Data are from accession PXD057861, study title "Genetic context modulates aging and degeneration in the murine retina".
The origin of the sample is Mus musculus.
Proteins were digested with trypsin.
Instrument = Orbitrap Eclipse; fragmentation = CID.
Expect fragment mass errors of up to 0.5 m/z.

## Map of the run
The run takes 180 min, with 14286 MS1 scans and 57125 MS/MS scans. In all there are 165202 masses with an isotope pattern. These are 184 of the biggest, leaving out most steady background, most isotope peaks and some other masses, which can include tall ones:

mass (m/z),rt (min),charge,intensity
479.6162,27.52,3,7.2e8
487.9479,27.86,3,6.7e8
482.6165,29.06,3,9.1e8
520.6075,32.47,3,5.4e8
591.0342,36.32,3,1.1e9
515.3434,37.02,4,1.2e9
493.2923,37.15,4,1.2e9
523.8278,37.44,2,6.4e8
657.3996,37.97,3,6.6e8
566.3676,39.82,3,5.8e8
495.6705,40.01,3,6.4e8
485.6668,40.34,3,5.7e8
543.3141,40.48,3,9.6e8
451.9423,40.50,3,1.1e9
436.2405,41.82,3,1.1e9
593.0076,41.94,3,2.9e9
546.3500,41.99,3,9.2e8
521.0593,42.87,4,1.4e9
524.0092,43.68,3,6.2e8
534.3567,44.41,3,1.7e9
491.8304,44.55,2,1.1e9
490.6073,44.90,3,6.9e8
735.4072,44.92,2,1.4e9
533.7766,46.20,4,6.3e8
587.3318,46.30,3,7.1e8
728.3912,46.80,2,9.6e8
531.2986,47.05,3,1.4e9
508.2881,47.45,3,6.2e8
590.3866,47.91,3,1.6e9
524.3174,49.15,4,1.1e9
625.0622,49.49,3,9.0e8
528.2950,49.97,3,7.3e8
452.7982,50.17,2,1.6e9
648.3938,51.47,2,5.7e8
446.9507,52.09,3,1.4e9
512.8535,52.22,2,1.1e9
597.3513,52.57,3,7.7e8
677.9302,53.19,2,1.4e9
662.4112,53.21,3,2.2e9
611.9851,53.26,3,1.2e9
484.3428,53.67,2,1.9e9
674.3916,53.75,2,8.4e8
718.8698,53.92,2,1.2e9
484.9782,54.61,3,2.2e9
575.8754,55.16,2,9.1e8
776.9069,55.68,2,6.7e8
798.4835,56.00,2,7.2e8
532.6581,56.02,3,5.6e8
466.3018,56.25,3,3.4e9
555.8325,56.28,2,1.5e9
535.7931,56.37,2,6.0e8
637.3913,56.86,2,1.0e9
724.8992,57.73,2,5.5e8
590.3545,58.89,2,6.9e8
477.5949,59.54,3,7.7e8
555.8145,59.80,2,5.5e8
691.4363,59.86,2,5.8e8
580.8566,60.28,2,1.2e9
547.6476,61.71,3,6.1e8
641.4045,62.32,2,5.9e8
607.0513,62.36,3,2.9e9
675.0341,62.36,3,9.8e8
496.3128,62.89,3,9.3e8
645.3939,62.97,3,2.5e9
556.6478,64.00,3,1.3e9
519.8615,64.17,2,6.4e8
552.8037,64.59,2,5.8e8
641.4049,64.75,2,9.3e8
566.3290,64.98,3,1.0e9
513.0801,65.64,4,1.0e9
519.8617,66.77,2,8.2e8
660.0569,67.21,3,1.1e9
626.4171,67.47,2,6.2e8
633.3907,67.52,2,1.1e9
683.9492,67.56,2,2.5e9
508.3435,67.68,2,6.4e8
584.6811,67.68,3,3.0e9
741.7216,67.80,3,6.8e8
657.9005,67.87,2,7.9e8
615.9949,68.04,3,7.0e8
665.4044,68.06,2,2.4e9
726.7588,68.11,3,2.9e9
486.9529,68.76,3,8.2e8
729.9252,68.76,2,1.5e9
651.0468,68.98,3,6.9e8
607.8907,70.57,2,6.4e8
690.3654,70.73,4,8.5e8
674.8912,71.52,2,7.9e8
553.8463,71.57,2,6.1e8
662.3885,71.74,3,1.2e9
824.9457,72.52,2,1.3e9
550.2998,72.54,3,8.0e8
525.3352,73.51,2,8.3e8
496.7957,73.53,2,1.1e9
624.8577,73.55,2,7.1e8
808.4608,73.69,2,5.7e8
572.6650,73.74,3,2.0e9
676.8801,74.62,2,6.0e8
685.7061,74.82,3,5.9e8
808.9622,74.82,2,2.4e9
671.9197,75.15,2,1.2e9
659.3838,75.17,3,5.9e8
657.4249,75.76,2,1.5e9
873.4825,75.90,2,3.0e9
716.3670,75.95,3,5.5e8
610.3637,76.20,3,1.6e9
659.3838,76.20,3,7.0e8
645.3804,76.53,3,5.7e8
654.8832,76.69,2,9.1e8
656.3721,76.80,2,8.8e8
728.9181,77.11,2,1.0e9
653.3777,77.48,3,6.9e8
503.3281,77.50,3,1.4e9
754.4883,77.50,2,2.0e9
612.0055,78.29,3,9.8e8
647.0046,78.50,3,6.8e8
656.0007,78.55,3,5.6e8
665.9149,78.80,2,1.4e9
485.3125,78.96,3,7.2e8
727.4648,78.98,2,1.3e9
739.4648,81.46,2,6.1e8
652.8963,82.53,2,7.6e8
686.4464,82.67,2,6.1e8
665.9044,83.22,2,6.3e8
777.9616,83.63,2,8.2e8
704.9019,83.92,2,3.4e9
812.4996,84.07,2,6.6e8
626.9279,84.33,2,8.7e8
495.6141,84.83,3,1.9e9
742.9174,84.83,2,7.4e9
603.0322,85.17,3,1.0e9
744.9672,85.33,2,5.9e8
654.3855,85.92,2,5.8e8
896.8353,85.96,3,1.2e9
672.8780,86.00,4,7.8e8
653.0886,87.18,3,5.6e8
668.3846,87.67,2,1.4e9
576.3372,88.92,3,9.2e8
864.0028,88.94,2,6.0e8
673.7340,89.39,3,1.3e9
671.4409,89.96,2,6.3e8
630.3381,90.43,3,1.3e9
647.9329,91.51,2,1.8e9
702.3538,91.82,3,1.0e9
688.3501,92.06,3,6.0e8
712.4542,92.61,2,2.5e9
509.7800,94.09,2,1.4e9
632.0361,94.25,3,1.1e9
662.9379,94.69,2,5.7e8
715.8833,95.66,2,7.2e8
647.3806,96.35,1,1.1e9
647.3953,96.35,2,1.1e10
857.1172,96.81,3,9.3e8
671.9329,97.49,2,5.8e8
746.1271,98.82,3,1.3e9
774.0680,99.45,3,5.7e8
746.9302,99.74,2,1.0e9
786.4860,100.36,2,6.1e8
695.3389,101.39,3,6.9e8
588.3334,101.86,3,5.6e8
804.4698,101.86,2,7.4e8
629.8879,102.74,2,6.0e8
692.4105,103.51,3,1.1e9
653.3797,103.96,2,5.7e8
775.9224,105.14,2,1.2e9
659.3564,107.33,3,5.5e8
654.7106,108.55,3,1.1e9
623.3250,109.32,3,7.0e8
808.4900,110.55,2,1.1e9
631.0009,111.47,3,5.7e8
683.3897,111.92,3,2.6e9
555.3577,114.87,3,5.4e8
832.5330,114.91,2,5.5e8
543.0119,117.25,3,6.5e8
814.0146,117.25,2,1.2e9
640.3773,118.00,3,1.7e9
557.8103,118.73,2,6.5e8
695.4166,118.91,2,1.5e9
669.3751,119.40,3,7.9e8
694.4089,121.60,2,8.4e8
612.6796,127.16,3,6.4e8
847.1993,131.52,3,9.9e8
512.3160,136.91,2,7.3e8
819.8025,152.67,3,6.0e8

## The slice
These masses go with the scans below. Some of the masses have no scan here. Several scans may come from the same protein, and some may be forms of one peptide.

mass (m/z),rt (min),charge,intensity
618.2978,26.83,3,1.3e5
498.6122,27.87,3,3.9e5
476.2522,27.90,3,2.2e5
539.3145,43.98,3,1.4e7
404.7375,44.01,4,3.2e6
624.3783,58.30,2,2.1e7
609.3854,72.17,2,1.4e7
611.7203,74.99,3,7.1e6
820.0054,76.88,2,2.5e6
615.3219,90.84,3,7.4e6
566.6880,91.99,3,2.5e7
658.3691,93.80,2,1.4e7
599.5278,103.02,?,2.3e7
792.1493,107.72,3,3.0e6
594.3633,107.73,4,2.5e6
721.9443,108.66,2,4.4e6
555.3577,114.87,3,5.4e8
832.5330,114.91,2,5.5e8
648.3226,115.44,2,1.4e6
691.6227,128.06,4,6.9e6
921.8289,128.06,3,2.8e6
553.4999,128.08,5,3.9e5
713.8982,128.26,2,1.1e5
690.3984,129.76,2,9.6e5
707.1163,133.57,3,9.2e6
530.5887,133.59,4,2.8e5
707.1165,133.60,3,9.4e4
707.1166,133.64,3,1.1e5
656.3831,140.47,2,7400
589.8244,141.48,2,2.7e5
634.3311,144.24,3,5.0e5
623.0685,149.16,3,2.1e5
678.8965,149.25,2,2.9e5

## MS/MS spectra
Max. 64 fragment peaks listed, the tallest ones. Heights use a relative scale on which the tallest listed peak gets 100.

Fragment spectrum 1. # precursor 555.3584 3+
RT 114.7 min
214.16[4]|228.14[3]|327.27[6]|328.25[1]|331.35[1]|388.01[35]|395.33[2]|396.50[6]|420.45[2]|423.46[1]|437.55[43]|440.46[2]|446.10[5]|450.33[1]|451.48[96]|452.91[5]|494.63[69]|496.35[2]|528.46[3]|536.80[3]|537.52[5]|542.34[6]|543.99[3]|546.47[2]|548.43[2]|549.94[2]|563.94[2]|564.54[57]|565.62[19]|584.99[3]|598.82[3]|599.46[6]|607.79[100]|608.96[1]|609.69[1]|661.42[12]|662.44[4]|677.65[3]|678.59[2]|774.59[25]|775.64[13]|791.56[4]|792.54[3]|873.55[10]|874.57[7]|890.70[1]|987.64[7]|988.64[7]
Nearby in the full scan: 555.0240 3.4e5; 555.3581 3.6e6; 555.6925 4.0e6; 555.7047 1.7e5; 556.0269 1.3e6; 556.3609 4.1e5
Call: [+304.2071]-DQLIVNLLK[+304.2071] [99%]
Labelled peaks: b_4²⁺ 388.01; y_4²⁺ 396.50; b_1 420.45; b_5²⁺ 437.55; y_5²⁺ 446.10; y_1 451.48; b_6²⁺ 494.63; b_2 548.43; y_2 564.54; y_2 13C 565.62; b_8²⁺ 607.79; b_3 661.42; b_3 13C 662.44; y_3 677.65; y_3 13C 678.59; b_4 or y_4-NH3 774.59; y_4 791.56; b_5 873.55; y_5 890.70; b_6 987.64

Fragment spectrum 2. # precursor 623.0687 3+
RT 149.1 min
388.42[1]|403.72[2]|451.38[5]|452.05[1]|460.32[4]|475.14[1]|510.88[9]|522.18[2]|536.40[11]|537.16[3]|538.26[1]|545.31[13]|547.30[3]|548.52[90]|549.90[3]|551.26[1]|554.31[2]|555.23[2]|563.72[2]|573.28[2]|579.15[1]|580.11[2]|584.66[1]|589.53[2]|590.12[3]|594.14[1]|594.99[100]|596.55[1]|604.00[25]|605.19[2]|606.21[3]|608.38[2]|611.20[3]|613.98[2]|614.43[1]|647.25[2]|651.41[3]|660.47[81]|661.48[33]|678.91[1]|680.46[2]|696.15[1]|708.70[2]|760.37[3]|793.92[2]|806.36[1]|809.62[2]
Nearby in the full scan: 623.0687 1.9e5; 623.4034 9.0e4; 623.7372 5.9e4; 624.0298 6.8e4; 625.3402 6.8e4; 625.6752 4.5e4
Call: [+304.2071]-AIFAVLTSVLPK[+304.2071] [99%]
Labelled peaks: y_1 451.38; b_6²⁺ 460.32; b_7²⁺ 510.88; b_8-H2O²⁺ 545.31; y_2 548.52; b_9-H2O²⁺ 594.99; b_9²⁺ 604.00; b_10²⁺ 660.47

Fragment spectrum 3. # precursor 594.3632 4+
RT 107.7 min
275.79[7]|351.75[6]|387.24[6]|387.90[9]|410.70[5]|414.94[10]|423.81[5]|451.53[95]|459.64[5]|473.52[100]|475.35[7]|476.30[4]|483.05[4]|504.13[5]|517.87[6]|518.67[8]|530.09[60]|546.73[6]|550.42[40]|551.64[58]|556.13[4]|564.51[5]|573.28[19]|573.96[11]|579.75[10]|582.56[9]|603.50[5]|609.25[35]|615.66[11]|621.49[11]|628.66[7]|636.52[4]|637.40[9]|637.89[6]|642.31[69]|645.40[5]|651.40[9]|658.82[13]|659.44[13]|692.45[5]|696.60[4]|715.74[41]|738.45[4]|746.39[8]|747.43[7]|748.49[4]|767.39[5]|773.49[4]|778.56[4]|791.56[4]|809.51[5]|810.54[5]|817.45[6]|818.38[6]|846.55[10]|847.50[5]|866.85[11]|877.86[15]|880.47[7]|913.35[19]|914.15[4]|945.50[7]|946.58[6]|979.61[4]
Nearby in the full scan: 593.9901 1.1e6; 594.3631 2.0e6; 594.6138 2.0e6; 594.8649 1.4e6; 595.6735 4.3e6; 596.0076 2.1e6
Call: [+304.2071]-LQVSNVLSQPLAQAAVK[+304.2071] [99%]
Labelled peaks: y_1 451.53; b_6²⁺ 473.52; b_7²⁺ 530.09; y_2 550.42; y_8²⁺ 551.64; b_8²⁺ 573.28; y_3-H2O 603.50; y_9²⁺ 615.66; y_3 621.49; b_9²⁺ 637.40; b_3 645.40; y_10²⁺ 658.82; y_4 692.45; y_11²⁺ 715.74; b_5 846.55; b_5 13C 847.50; b_14²⁺ 877.86; b_15²⁺ 913.35; b_6 945.50

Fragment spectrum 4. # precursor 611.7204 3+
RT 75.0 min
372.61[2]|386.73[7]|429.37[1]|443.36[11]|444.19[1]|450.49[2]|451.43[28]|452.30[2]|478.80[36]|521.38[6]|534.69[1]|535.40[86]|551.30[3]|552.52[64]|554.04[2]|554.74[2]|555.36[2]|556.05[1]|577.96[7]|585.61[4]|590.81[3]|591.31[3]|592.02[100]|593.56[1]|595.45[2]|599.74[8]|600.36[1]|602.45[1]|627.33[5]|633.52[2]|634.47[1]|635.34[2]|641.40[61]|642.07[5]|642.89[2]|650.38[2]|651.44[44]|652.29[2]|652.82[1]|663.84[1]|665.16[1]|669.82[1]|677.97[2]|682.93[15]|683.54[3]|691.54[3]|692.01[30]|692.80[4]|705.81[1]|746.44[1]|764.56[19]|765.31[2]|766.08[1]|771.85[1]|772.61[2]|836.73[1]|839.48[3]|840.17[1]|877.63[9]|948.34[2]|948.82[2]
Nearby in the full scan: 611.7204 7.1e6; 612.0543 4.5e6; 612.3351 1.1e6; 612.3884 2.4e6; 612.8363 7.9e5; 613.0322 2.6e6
Call: [+304.2071]-TTAGHLALLVTK[+304.2071] [99%]
Labelled peaks: b_5²⁺ 386.73; b_6²⁺ 443.36; y_1 451.43; y_1 13C 452.30; b_7²⁺ 478.80; b_8²⁺ 535.40; y_2 552.52; b_9²⁺ 592.02; y_8²⁺ 599.74; y_3-H2O 633.52; y_3-H2O 13C 634.47; b_10²⁺ 641.40; y_3 651.44; y_3 13C 652.29; b_11-H2O²⁺ 682.93; b_11²⁺ 692.01; y_4 764.56; y_5 877.63

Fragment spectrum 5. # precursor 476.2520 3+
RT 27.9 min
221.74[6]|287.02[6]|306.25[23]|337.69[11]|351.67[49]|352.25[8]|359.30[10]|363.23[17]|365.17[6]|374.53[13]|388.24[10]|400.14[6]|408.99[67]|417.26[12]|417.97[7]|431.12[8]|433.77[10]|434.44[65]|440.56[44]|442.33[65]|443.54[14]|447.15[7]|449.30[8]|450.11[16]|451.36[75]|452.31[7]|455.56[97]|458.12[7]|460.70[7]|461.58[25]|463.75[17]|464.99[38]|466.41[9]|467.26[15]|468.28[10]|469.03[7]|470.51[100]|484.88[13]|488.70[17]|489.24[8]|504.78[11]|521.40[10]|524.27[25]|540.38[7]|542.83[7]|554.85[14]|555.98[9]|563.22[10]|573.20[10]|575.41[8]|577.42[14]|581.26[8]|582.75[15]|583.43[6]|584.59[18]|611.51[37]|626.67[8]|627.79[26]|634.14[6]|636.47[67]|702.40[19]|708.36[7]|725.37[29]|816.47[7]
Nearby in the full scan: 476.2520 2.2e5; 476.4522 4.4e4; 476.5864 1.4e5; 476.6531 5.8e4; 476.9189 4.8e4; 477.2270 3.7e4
Call: none found

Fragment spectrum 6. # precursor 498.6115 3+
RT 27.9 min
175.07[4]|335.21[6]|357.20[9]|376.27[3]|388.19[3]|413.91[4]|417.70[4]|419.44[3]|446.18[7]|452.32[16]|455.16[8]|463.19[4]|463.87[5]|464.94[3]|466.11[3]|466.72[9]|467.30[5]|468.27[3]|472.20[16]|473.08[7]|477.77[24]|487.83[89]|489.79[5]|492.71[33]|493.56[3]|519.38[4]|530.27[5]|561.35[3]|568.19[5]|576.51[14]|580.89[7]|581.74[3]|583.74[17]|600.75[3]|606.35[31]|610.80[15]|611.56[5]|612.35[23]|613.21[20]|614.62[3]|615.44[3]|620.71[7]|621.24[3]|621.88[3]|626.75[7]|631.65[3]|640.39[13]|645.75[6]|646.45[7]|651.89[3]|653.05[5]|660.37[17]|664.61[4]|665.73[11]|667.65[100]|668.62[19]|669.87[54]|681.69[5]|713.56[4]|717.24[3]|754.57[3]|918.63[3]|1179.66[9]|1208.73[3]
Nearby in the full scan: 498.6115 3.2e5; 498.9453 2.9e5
Call: unassigned

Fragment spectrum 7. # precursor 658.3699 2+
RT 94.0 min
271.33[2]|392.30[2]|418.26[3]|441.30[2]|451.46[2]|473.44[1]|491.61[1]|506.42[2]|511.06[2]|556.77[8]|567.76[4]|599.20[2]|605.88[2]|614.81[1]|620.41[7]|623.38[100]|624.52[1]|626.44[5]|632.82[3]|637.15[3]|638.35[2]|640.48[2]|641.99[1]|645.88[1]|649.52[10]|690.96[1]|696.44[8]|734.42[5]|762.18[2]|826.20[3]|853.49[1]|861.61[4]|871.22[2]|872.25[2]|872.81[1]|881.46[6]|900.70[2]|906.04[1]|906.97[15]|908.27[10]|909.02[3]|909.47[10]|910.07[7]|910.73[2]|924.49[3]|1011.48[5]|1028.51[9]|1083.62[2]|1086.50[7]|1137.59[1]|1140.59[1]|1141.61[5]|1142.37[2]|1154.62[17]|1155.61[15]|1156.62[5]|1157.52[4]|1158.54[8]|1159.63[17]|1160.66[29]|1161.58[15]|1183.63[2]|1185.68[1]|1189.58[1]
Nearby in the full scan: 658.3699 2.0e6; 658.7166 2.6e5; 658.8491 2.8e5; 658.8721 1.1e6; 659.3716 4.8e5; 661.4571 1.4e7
Call: [+304.2071]-SVENFFLR [99%]
Labelled peaks: y_3-NH3 418.26; b_3 620.41; precursor-H2O²⁺ 649.52; y_5 696.44; b_4 734.42; b_5 881.46; y_7 924.49; b_6-NH3 1011.48; b_6 1028.51; b_7 1141.61

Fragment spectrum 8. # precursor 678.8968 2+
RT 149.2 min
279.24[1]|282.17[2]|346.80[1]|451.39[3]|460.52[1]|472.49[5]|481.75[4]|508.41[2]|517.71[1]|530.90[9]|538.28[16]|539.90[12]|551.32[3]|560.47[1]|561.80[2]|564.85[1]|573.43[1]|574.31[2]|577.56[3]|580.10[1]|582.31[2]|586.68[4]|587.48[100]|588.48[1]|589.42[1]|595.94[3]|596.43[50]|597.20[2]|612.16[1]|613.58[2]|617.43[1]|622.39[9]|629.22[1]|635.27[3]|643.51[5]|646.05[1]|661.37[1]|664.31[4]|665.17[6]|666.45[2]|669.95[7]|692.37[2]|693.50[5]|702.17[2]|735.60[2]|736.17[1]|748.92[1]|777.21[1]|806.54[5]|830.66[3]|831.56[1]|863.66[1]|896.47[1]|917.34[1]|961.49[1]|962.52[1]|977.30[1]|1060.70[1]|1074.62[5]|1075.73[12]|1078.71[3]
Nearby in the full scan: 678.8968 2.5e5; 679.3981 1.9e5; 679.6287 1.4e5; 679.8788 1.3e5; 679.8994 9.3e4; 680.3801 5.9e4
Call: [+304.2071]-FGAILGNTIF [85%]
Labelled peaks: y_5 551.32; y_6 664.31; precursor-H2O²⁺ 669.95; b_4 693.50; b_5 806.54; b_8 1078.71

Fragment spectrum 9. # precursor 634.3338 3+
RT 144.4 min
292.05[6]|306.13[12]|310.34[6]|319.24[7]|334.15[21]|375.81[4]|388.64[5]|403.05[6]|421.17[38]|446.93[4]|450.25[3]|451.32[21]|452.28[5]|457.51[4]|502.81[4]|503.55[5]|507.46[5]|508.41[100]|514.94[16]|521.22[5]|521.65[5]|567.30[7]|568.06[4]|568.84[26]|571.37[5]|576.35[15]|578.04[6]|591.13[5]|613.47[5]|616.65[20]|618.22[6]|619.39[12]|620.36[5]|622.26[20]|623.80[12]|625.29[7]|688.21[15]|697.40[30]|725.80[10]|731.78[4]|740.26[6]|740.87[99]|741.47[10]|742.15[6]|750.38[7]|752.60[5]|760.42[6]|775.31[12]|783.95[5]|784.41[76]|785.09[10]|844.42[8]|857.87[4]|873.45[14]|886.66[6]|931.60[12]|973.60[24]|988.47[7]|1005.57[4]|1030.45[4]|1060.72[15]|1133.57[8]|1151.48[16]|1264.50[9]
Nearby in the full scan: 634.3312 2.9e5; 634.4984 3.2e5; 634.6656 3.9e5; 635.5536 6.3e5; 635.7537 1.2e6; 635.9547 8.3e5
Call: [+42.0106]-SGFSPELIDYLEGK[+304.2071] [99%]
Labelled peaks: a_3 306.13; y_3²⁺ 319.24; b_3 334.15; y_4²⁺ 375.81; b_4 421.17; y_1 451.32; y_1 13C 452.28; y_2 508.41; y_6²⁺ 514.94; b_10-H2O²⁺ 567.30; y_7²⁺ 571.37; b_10²⁺ 576.35; b_11-H2O²⁺ 623.80; b_12²⁺ 697.40; b_13²⁺ 725.80; y_10²⁺ 740.87; y_4 750.38; b_7 760.42; y_11²⁺ 784.41; y_12²⁺ 857.87; b_8 873.45; y_13²⁺ 886.66; b_9 988.47; b_10-H2O 1133.57; b_10 1151.48; b_11 1264.50

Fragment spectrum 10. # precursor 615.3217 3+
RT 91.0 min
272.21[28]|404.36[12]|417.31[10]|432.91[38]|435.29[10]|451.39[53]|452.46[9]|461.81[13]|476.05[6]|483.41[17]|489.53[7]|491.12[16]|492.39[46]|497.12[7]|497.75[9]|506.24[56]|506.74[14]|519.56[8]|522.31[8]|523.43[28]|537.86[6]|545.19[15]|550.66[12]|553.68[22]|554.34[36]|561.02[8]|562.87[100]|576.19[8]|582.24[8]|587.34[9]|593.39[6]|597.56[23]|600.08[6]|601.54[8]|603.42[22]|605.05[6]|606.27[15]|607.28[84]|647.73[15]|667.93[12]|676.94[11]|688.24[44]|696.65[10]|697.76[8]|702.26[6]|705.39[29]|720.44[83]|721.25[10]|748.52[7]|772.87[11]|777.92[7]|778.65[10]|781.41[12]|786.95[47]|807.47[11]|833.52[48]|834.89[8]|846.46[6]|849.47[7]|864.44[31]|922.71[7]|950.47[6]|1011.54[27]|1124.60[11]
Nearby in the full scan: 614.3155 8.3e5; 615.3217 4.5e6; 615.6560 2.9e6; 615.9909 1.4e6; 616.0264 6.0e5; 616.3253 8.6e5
Call: [+304.2071]-VDSSNGFLIDGYPR [99%]
Labelled peaks: y_2 272.21; b_1 404.36; y_7²⁺ or y_3-H2O 417.31; b_6²⁺ 432.91; y_3 435.29; y_8²⁺ 491.12; y_4 492.39; b_7²⁺ 506.24; b_8²⁺ 562.87; y_10²⁺ 576.19; b_3 606.27; y_5 607.28; b_10-H2O²⁺ 667.93; b_10²⁺ 676.94; b_11²⁺ 705.39; y_6 720.44; y_6 13C 721.25; b_12-H2O²⁺ 777.92; b_12²⁺ 786.95; b_5 807.47; y_7 833.52; b_6-H2O 846.46; b_6 864.44; b_7 1011.54; b_8 1124.60

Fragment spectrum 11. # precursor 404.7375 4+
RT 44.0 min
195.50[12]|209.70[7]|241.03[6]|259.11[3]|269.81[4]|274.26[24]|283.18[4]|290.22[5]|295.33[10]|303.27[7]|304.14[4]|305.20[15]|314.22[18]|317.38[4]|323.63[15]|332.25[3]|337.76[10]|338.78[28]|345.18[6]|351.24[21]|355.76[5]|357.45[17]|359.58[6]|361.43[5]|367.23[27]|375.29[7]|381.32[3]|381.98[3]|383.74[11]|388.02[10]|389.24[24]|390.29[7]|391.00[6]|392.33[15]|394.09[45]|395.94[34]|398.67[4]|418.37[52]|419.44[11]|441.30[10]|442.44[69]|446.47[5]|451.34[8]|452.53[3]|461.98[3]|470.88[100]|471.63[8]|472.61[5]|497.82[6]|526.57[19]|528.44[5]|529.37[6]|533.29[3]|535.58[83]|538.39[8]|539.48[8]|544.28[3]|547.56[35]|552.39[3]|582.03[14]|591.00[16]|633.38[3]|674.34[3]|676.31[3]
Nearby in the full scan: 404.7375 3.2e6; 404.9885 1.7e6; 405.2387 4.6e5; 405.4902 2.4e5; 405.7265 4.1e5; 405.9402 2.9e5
Call: [+304.2071]-LEEGPPHTK[+304.2071] [99%]
Labelled peaks: y_5³⁺ 295.33; y_7³⁺ 357.45; b_4²⁺ 367.23; y_4²⁺ 394.09; b_1 418.37; b_1 13C 419.44; y_5²⁺ 442.44; y_1 451.34; y_1 13C 452.53; y_6²⁺ 470.88; b_2-H2O 529.37; y_7²⁺ 535.58; b_2 547.56; y_2 552.39; b_3 676.31

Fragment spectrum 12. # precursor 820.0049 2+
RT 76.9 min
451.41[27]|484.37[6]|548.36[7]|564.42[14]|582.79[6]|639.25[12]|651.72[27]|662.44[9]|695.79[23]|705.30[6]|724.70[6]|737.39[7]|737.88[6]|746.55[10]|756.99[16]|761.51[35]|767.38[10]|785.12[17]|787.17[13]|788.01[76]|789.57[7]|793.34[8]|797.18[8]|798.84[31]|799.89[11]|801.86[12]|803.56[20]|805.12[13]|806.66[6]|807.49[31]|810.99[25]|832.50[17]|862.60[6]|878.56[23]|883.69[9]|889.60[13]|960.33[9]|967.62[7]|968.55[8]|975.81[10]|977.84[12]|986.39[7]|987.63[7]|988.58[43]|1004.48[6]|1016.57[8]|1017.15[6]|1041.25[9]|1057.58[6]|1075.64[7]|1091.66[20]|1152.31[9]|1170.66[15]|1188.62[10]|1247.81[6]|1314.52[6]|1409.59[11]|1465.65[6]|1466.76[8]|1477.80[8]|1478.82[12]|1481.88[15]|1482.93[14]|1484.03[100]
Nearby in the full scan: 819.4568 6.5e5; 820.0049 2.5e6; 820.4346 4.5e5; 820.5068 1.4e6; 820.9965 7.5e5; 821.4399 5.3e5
Call: [+304.2071]-SGVNVAGVSLK[+304.2071] [99%]
Labelled peaks: y_1 451.41; b_3 548.36; y_2 564.42; b_4 662.44; b_5 761.51; y_5-H2O 789.57; y_5 807.49; precursor-H2O²⁺ 810.99; b_6 832.50; y_6 878.56; b_7 889.60; b_8 988.58; b_9-H2O 1057.58; b_9 1075.64; y_8 1091.66; b_10-H2O 1170.66; b_10 1188.62; y_10 1247.81

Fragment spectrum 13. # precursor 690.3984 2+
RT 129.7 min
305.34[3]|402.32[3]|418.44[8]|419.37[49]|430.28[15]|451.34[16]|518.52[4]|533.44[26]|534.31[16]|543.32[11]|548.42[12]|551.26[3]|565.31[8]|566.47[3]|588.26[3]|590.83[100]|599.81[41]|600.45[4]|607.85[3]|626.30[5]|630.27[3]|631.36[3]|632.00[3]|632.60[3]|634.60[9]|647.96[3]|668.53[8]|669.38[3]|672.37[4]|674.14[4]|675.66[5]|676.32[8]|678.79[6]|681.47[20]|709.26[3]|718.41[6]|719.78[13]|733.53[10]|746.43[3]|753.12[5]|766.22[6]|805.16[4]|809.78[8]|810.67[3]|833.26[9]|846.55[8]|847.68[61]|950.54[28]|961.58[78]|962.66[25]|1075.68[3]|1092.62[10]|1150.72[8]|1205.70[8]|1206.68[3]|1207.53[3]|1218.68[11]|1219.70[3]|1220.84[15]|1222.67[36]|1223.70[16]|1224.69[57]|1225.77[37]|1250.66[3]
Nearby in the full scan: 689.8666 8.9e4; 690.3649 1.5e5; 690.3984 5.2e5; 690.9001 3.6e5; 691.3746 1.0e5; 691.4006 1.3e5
Call: [+304.2071]-LDTVLDMLR [99%]
Labelled peaks: y_3-NH3 402.32; b_1 418.44; y_3 419.37; b_2 533.44; b_3 634.60; precursor-H2O²⁺ 681.47; b_4 733.53; y_6 746.43; b_5 846.55; y_7 847.68; b_6 961.58; b_7 1092.62; b_8 1205.70; b_8 13C 1206.68

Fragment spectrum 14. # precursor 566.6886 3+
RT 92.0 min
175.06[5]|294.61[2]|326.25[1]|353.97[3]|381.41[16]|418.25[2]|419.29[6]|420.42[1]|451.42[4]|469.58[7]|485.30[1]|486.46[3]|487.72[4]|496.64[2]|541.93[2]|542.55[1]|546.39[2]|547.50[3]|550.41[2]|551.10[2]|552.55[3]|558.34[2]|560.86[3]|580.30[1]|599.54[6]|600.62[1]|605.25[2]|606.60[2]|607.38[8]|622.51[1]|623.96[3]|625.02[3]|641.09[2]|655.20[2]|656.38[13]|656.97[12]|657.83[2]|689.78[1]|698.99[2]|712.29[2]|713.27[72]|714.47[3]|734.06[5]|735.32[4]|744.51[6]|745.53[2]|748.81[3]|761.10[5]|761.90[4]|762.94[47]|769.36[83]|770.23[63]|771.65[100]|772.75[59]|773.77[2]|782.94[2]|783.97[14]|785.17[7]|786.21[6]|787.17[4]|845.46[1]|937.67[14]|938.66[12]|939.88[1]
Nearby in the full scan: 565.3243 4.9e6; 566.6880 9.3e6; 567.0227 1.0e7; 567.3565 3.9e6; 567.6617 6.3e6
Call: [+304.2071]-NWRPQLLVLVR [99%]
Labelled peaks: y_1 175.06; b_3²⁺ 381.41; b_1 419.29; b_1 13C 420.42; y_4 486.46; y_9²⁺ 547.50; b_6²⁺ 550.41; y_5 599.54; y_5 13C 600.62; b_2 605.25; b_8²⁺ 656.38; b_9²⁺ 713.27; b_3-NH3 744.51; b_3-NH3 13C 745.53; b_10²⁺ 762.94; y_8 937.67

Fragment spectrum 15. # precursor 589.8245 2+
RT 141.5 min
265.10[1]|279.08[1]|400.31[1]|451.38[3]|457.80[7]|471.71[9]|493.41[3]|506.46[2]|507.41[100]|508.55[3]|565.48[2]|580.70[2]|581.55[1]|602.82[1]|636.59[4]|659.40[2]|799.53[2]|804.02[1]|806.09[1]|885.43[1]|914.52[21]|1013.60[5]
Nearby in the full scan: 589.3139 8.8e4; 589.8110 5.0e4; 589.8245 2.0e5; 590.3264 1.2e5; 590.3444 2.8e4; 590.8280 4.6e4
Call: [+304.2071]-LFAYDVF [99%]
Labelled peaks: b_3 636.59; b_4 799.53; b_5 914.52; b_6 1013.60

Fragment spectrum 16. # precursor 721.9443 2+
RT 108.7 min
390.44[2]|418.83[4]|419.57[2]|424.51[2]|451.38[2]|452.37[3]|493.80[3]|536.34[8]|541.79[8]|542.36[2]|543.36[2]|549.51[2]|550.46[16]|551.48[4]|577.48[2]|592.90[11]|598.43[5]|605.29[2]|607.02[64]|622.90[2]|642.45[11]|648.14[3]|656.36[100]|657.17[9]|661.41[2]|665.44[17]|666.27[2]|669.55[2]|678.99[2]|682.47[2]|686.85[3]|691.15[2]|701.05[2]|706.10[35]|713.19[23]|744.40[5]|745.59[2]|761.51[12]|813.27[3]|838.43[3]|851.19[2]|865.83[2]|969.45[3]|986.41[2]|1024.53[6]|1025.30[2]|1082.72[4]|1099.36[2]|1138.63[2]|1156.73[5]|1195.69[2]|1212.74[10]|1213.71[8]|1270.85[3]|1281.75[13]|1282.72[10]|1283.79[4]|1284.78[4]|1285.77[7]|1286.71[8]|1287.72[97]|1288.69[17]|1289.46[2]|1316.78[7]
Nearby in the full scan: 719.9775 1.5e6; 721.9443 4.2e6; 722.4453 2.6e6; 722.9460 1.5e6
Call: [+304.2071]-NWRPQLLVL [99%]
Labelled peaks: b_6²⁺ 550.46; b_7²⁺ 607.02; b_8²⁺ 656.36; y_6-NH3 665.44; y_6-NH3 13C 666.27; precursor-H2O²⁺ 713.19; b_3-NH3 744.40; b_3-NH3 13C 745.59; b_3 761.51; y_7 838.43; b_5-NH3 969.45; y_8 1024.53; b_6-NH3 1082.72; b_7 1212.74; b_7 13C 1213.71

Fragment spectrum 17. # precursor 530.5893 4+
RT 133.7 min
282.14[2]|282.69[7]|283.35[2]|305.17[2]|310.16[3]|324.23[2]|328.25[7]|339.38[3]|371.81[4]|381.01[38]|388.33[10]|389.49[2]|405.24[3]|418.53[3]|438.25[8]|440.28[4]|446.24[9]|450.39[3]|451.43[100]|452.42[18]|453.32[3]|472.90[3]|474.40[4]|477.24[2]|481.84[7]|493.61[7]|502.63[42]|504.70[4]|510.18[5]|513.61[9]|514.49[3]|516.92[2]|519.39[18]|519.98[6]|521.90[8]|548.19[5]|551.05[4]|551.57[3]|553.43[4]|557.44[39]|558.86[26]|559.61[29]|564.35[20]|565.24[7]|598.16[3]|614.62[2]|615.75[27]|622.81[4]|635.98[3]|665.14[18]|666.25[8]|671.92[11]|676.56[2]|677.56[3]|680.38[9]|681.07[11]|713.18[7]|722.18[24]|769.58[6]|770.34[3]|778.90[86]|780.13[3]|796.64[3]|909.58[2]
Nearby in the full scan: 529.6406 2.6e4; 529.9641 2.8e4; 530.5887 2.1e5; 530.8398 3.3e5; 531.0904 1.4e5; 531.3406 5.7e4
Compared with scan 1, this peptide measures about 455.27 Da heavier. Shared peaks include scan 1's y_1, y_2 and y_3. Moved by the same mass, divided by the ion's charge: that scan's b_4²⁺ to 615.75 (b_8²⁺ here), b_5²⁺ to 665.14 (b_9²⁺ here), b_6²⁺ to 722.18 (b_10²⁺ here).
Call: [+42.0106]-ATLK[+304.2071]DQLIVNLLK[+304.2071] [99%]
Labelled peaks: b_3 328.25; b_4²⁺ 381.01; b_5²⁺ 438.25; y_1 451.43; y_1 13C 452.42; y_6²⁺ or b_6²⁺ 502.63; b_7²⁺ or y_7²⁺ 558.86; y_2 564.35; y_2 13C 565.24; b_8²⁺ 615.75; b_9²⁺ 665.14; y_9-NH3²⁺ or y_9-H2O²⁺ 671.92; y_3 677.56; y_9²⁺ 680.38; b_10²⁺ 722.18; b_11²⁺ 778.90

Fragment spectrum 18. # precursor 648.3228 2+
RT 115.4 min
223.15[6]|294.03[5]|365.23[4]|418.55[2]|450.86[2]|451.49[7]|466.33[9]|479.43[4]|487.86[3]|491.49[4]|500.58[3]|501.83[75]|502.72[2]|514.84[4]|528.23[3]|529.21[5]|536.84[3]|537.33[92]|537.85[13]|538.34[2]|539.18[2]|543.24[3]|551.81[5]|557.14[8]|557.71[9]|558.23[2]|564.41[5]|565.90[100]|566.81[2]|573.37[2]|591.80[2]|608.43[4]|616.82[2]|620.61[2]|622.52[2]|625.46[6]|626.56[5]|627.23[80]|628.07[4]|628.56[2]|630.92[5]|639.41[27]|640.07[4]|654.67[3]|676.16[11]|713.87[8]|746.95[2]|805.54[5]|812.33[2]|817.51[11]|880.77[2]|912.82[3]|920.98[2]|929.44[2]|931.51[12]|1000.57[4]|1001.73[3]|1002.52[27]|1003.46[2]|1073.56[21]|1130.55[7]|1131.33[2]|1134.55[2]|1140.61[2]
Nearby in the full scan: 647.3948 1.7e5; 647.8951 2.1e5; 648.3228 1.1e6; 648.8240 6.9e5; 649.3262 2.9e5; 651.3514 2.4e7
Call: [+304.2071]-WYYNAAGF [99%]
Labelled peaks: y_2 223.15; y_3 294.03; y_4 365.23; precursor-H2O²⁺ 639.41; b_3 817.51; b_4 931.51; b_5 1002.52; b_5 13C 1003.46; b_6 1073.56; b_7 1130.55

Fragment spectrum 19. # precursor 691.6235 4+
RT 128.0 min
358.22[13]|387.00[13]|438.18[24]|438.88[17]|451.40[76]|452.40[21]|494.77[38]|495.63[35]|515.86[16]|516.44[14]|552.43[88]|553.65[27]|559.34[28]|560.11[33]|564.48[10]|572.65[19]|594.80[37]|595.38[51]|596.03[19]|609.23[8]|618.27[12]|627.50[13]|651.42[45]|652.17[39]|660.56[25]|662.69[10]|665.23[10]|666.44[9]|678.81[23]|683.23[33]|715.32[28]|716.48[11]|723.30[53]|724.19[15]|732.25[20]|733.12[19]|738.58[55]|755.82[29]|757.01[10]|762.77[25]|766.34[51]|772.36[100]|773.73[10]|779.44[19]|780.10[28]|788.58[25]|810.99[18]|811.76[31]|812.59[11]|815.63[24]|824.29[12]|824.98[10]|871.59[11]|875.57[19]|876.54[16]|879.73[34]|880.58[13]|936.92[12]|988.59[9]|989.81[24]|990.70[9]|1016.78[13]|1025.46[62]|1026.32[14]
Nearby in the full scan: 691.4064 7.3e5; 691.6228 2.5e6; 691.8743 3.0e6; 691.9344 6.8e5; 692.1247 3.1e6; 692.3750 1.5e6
Call: [+304.2071]-VTEQLIEAINNGDFEAYTK[+304.2071] [99%]
Labelled peaks: y_1 451.40; y_1 13C 452.40; y_2 552.43; b_9²⁺ 651.42; y_3 715.32; y_3 13C 716.48; y_10²⁺ 732.25; y_11²⁺ 788.58; y_12²⁺ 824.29; b_5 875.57; b_6 988.59; b_15²⁺ 989.81; b_16²⁺ 1025.46

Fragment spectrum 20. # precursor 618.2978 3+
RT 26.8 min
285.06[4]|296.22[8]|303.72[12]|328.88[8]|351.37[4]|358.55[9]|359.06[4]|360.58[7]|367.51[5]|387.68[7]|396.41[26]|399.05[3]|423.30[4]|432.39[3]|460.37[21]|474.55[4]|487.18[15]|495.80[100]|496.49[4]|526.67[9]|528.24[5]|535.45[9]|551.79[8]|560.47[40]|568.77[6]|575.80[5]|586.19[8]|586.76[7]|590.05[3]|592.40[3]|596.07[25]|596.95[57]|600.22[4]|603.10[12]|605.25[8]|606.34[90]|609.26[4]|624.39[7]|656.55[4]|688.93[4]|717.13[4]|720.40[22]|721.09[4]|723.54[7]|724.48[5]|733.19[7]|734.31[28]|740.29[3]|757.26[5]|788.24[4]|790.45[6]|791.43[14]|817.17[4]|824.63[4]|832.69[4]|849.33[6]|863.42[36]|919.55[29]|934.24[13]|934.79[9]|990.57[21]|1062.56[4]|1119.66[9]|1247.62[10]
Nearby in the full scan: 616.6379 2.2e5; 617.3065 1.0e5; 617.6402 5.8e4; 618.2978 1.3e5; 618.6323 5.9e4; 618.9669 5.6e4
Call: [+304.2071]-TEGQAQAEQPSC[+57.0215]SR [99%]
Labelled peaks: y_5²⁺ 303.72; b_5²⁺ 396.41; y_7²⁺ 432.39; b_6²⁺ 460.37; b_7²⁺ 495.80; b_2 535.45; b_8²⁺ 560.47; b_3 592.40; y_5 606.34; b_9²⁺ 624.39; b_4 720.40; y_6 734.31; b_5 791.43; y_7 863.42; b_6 919.55; b_7 990.57; y_9 1062.56; b_8 1119.66; b_9 1247.62

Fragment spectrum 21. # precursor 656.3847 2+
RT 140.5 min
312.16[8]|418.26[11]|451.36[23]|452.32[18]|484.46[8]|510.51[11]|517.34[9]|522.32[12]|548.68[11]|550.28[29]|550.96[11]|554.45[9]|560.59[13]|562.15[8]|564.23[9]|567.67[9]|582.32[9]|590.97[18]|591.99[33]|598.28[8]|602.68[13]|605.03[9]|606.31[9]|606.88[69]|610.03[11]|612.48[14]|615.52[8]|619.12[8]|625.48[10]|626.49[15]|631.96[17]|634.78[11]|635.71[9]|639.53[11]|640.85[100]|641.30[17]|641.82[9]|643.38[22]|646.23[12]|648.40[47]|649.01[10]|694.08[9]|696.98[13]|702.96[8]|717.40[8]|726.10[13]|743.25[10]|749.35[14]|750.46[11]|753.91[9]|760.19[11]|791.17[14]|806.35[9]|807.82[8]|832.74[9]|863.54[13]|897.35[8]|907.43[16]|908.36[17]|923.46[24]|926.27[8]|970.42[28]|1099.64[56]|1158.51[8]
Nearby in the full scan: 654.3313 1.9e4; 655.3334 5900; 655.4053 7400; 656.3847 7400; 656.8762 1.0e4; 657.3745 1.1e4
Call: none found

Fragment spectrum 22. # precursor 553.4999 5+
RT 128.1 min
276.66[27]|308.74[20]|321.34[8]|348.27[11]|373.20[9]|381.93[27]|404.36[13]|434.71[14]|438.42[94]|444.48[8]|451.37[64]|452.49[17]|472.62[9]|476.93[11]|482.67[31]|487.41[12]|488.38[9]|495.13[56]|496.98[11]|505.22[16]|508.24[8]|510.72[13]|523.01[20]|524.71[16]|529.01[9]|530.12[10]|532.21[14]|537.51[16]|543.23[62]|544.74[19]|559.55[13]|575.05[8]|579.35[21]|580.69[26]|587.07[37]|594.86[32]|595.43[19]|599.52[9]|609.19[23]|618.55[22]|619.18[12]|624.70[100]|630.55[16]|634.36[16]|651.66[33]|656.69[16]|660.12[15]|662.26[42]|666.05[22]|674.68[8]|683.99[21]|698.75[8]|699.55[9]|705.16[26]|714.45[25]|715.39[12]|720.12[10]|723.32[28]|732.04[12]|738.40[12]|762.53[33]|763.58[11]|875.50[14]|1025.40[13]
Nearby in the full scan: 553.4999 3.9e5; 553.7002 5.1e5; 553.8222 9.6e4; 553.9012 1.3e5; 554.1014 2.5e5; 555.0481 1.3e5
Same neutral mass as scan 19, at another charge and at about the same time. The peaks in common include that scan's b_5, b_9²⁺, y_1 and y_10²⁺.
Call: [+304.2071]-VTEQLIEAINNGDFEAYTK[+304.2071] [99%]
Labelled peaks: b_1 404.36; b_5²⁺ 438.42; y_1 451.37; y_1 13C 452.49; b_2-H2O 487.41; b_2 505.22; b_3 634.36; b_9²⁺ 651.66; y_9²⁺ 674.68; y_10²⁺ 732.04; b_4 762.53; b_4 13C 763.58; b_5 875.50

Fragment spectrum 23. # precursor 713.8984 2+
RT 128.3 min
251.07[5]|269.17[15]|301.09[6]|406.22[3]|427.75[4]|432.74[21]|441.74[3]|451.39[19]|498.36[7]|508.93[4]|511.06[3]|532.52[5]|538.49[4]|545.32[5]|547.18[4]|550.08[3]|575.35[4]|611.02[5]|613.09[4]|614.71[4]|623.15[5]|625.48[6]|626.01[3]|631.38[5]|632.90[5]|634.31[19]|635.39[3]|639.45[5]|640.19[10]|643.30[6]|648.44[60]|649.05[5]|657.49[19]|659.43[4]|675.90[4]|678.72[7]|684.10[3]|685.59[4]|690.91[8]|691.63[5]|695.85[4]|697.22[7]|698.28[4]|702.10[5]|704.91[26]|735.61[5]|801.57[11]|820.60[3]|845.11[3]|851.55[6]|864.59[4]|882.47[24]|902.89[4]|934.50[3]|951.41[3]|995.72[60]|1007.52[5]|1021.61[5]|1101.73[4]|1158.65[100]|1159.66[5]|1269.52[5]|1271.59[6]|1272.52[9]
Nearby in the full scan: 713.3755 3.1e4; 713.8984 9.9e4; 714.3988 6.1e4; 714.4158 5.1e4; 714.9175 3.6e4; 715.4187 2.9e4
Call: [+304.2071]-DLTTFLYHL [99%]
Labelled peaks: y_2-H2O 251.07; y_2 269.17; y_4 545.32; b_3 634.31; b_3 13C 635.39; b_8²⁺ 648.44; precursor-H2O²⁺ 704.91; b_5 882.47; b_6 995.72; y_8 1007.52; b_7 1158.65; b_7 13C 1159.66

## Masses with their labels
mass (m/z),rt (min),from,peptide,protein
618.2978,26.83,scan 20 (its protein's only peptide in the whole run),[+304.2071]-TEGQAQAEQPSC[+57.0215]SR,Rbmx2 (rests on one peptide)
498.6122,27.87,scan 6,not assigned,-
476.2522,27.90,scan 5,not assigned,-
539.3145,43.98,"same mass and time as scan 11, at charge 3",[+304.2071]-LEEGPPHTK[+304.2071],Slc12a5 (or a close relative)
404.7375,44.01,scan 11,[+304.2071]-LEEGPPHTK[+304.2071],Slc12a5 (or a close relative)
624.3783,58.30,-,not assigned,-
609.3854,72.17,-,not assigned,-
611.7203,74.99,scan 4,[+304.2071]-TTAGHLALLVTK[+304.2071],Slc12a5
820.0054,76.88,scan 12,[+304.2071]-SGVNVAGVSLK[+304.2071],Ldha
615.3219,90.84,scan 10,[+304.2071]-VDSSNGFLIDGYPR,Ak1
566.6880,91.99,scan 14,[+304.2071]-NWRPQLLVLVR,Slc12a5
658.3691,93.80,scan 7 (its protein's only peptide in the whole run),[+304.2071]-SVENFFLR,Stac2 (rests on one peptide)
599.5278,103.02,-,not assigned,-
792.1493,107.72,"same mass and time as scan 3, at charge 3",[+304.2071]-LQVSNVLSQPLAQAAVK[+304.2071],Rpn2
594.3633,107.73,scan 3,[+304.2071]-LQVSNVLSQPLAQAAVK[+304.2071],Rpn2
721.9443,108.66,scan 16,[+304.2071]-NWRPQLLVL,Slc12a5 (or a close relative)
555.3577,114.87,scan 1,[+304.2071]-DQLIVNLLK[+304.2071],Ldha
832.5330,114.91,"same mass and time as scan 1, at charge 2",[+304.2071]-DQLIVNLLK[+304.2071],Ldha
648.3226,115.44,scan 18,[+304.2071]-WYYNAAGF,Uqcrb
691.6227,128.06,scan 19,[+304.2071]-VTEQLIEAINNGDFEAYTK[+304.2071],Camk2d
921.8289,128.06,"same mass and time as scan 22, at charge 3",[+304.2071]-VTEQLIEAINNGDFEAYTK[+304.2071],Camk2d
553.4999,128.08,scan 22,[+304.2071]-VTEQLIEAINNGDFEAYTK[+304.2071],Camk2d
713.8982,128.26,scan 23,[+304.2071]-DLTTFLYHL,Slc12a5
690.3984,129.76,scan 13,[+304.2071]-LDTVLDMLR,Ak1
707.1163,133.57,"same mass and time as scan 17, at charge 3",[+42.0106]-ATLK[+304.2071]DQLIVNLLK[+304.2071],Ldha
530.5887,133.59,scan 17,[+42.0106]-ATLK[+304.2071]DQLIVNLLK[+304.2071],Ldha
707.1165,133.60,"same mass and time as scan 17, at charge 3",[+42.0106]-ATLK[+304.2071]DQLIVNLLK[+304.2071],Ldha
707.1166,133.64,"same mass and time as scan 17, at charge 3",[+42.0106]-ATLK[+304.2071]DQLIVNLLK[+304.2071],Ldha
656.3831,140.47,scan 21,not assigned,-
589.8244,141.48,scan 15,[+304.2071]-LFAYDVF,Ttll12
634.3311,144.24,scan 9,[+42.0106]-SGFSPELIDYLEGK[+304.2071],Gtf3c3
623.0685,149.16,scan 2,[+304.2071]-AIFAVLTSVLPK[+304.2071],Gtf3c3
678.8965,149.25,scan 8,[+304.2071]-FGAILGNTIF,Sv2b

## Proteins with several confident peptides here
- Scans 1, 12 and 17: 3 peptides of L-lactate dehydrogenase A chain (Ldha, P06151). These scans cover residues 2-14 and 202-212 of its 332 residues.
- Scans 2 and 9: 2 peptides of General transcription factor IIIC, polypeptide 3 (Gtf3c3, Q3TMP1). These scans cover residues 2-15 and 607-618 of its 882 residues.
- Scans 4, 11, 14, 16 and 23: 5 peptides of Solute carrier family 12 member 5 (Slc12a5, Q91V14). These scans cover residues 683-702, 821-832 and 897-905 of its 1138 residues. 2 of the peptides could also come from a close relative.
- Scans 10 and 13: 2 peptides of Adenylate kinase isoenzyme 1 (Ak1, Q9R0Y5). These scans cover residues 69-77 and 84-97 of its 194 residues.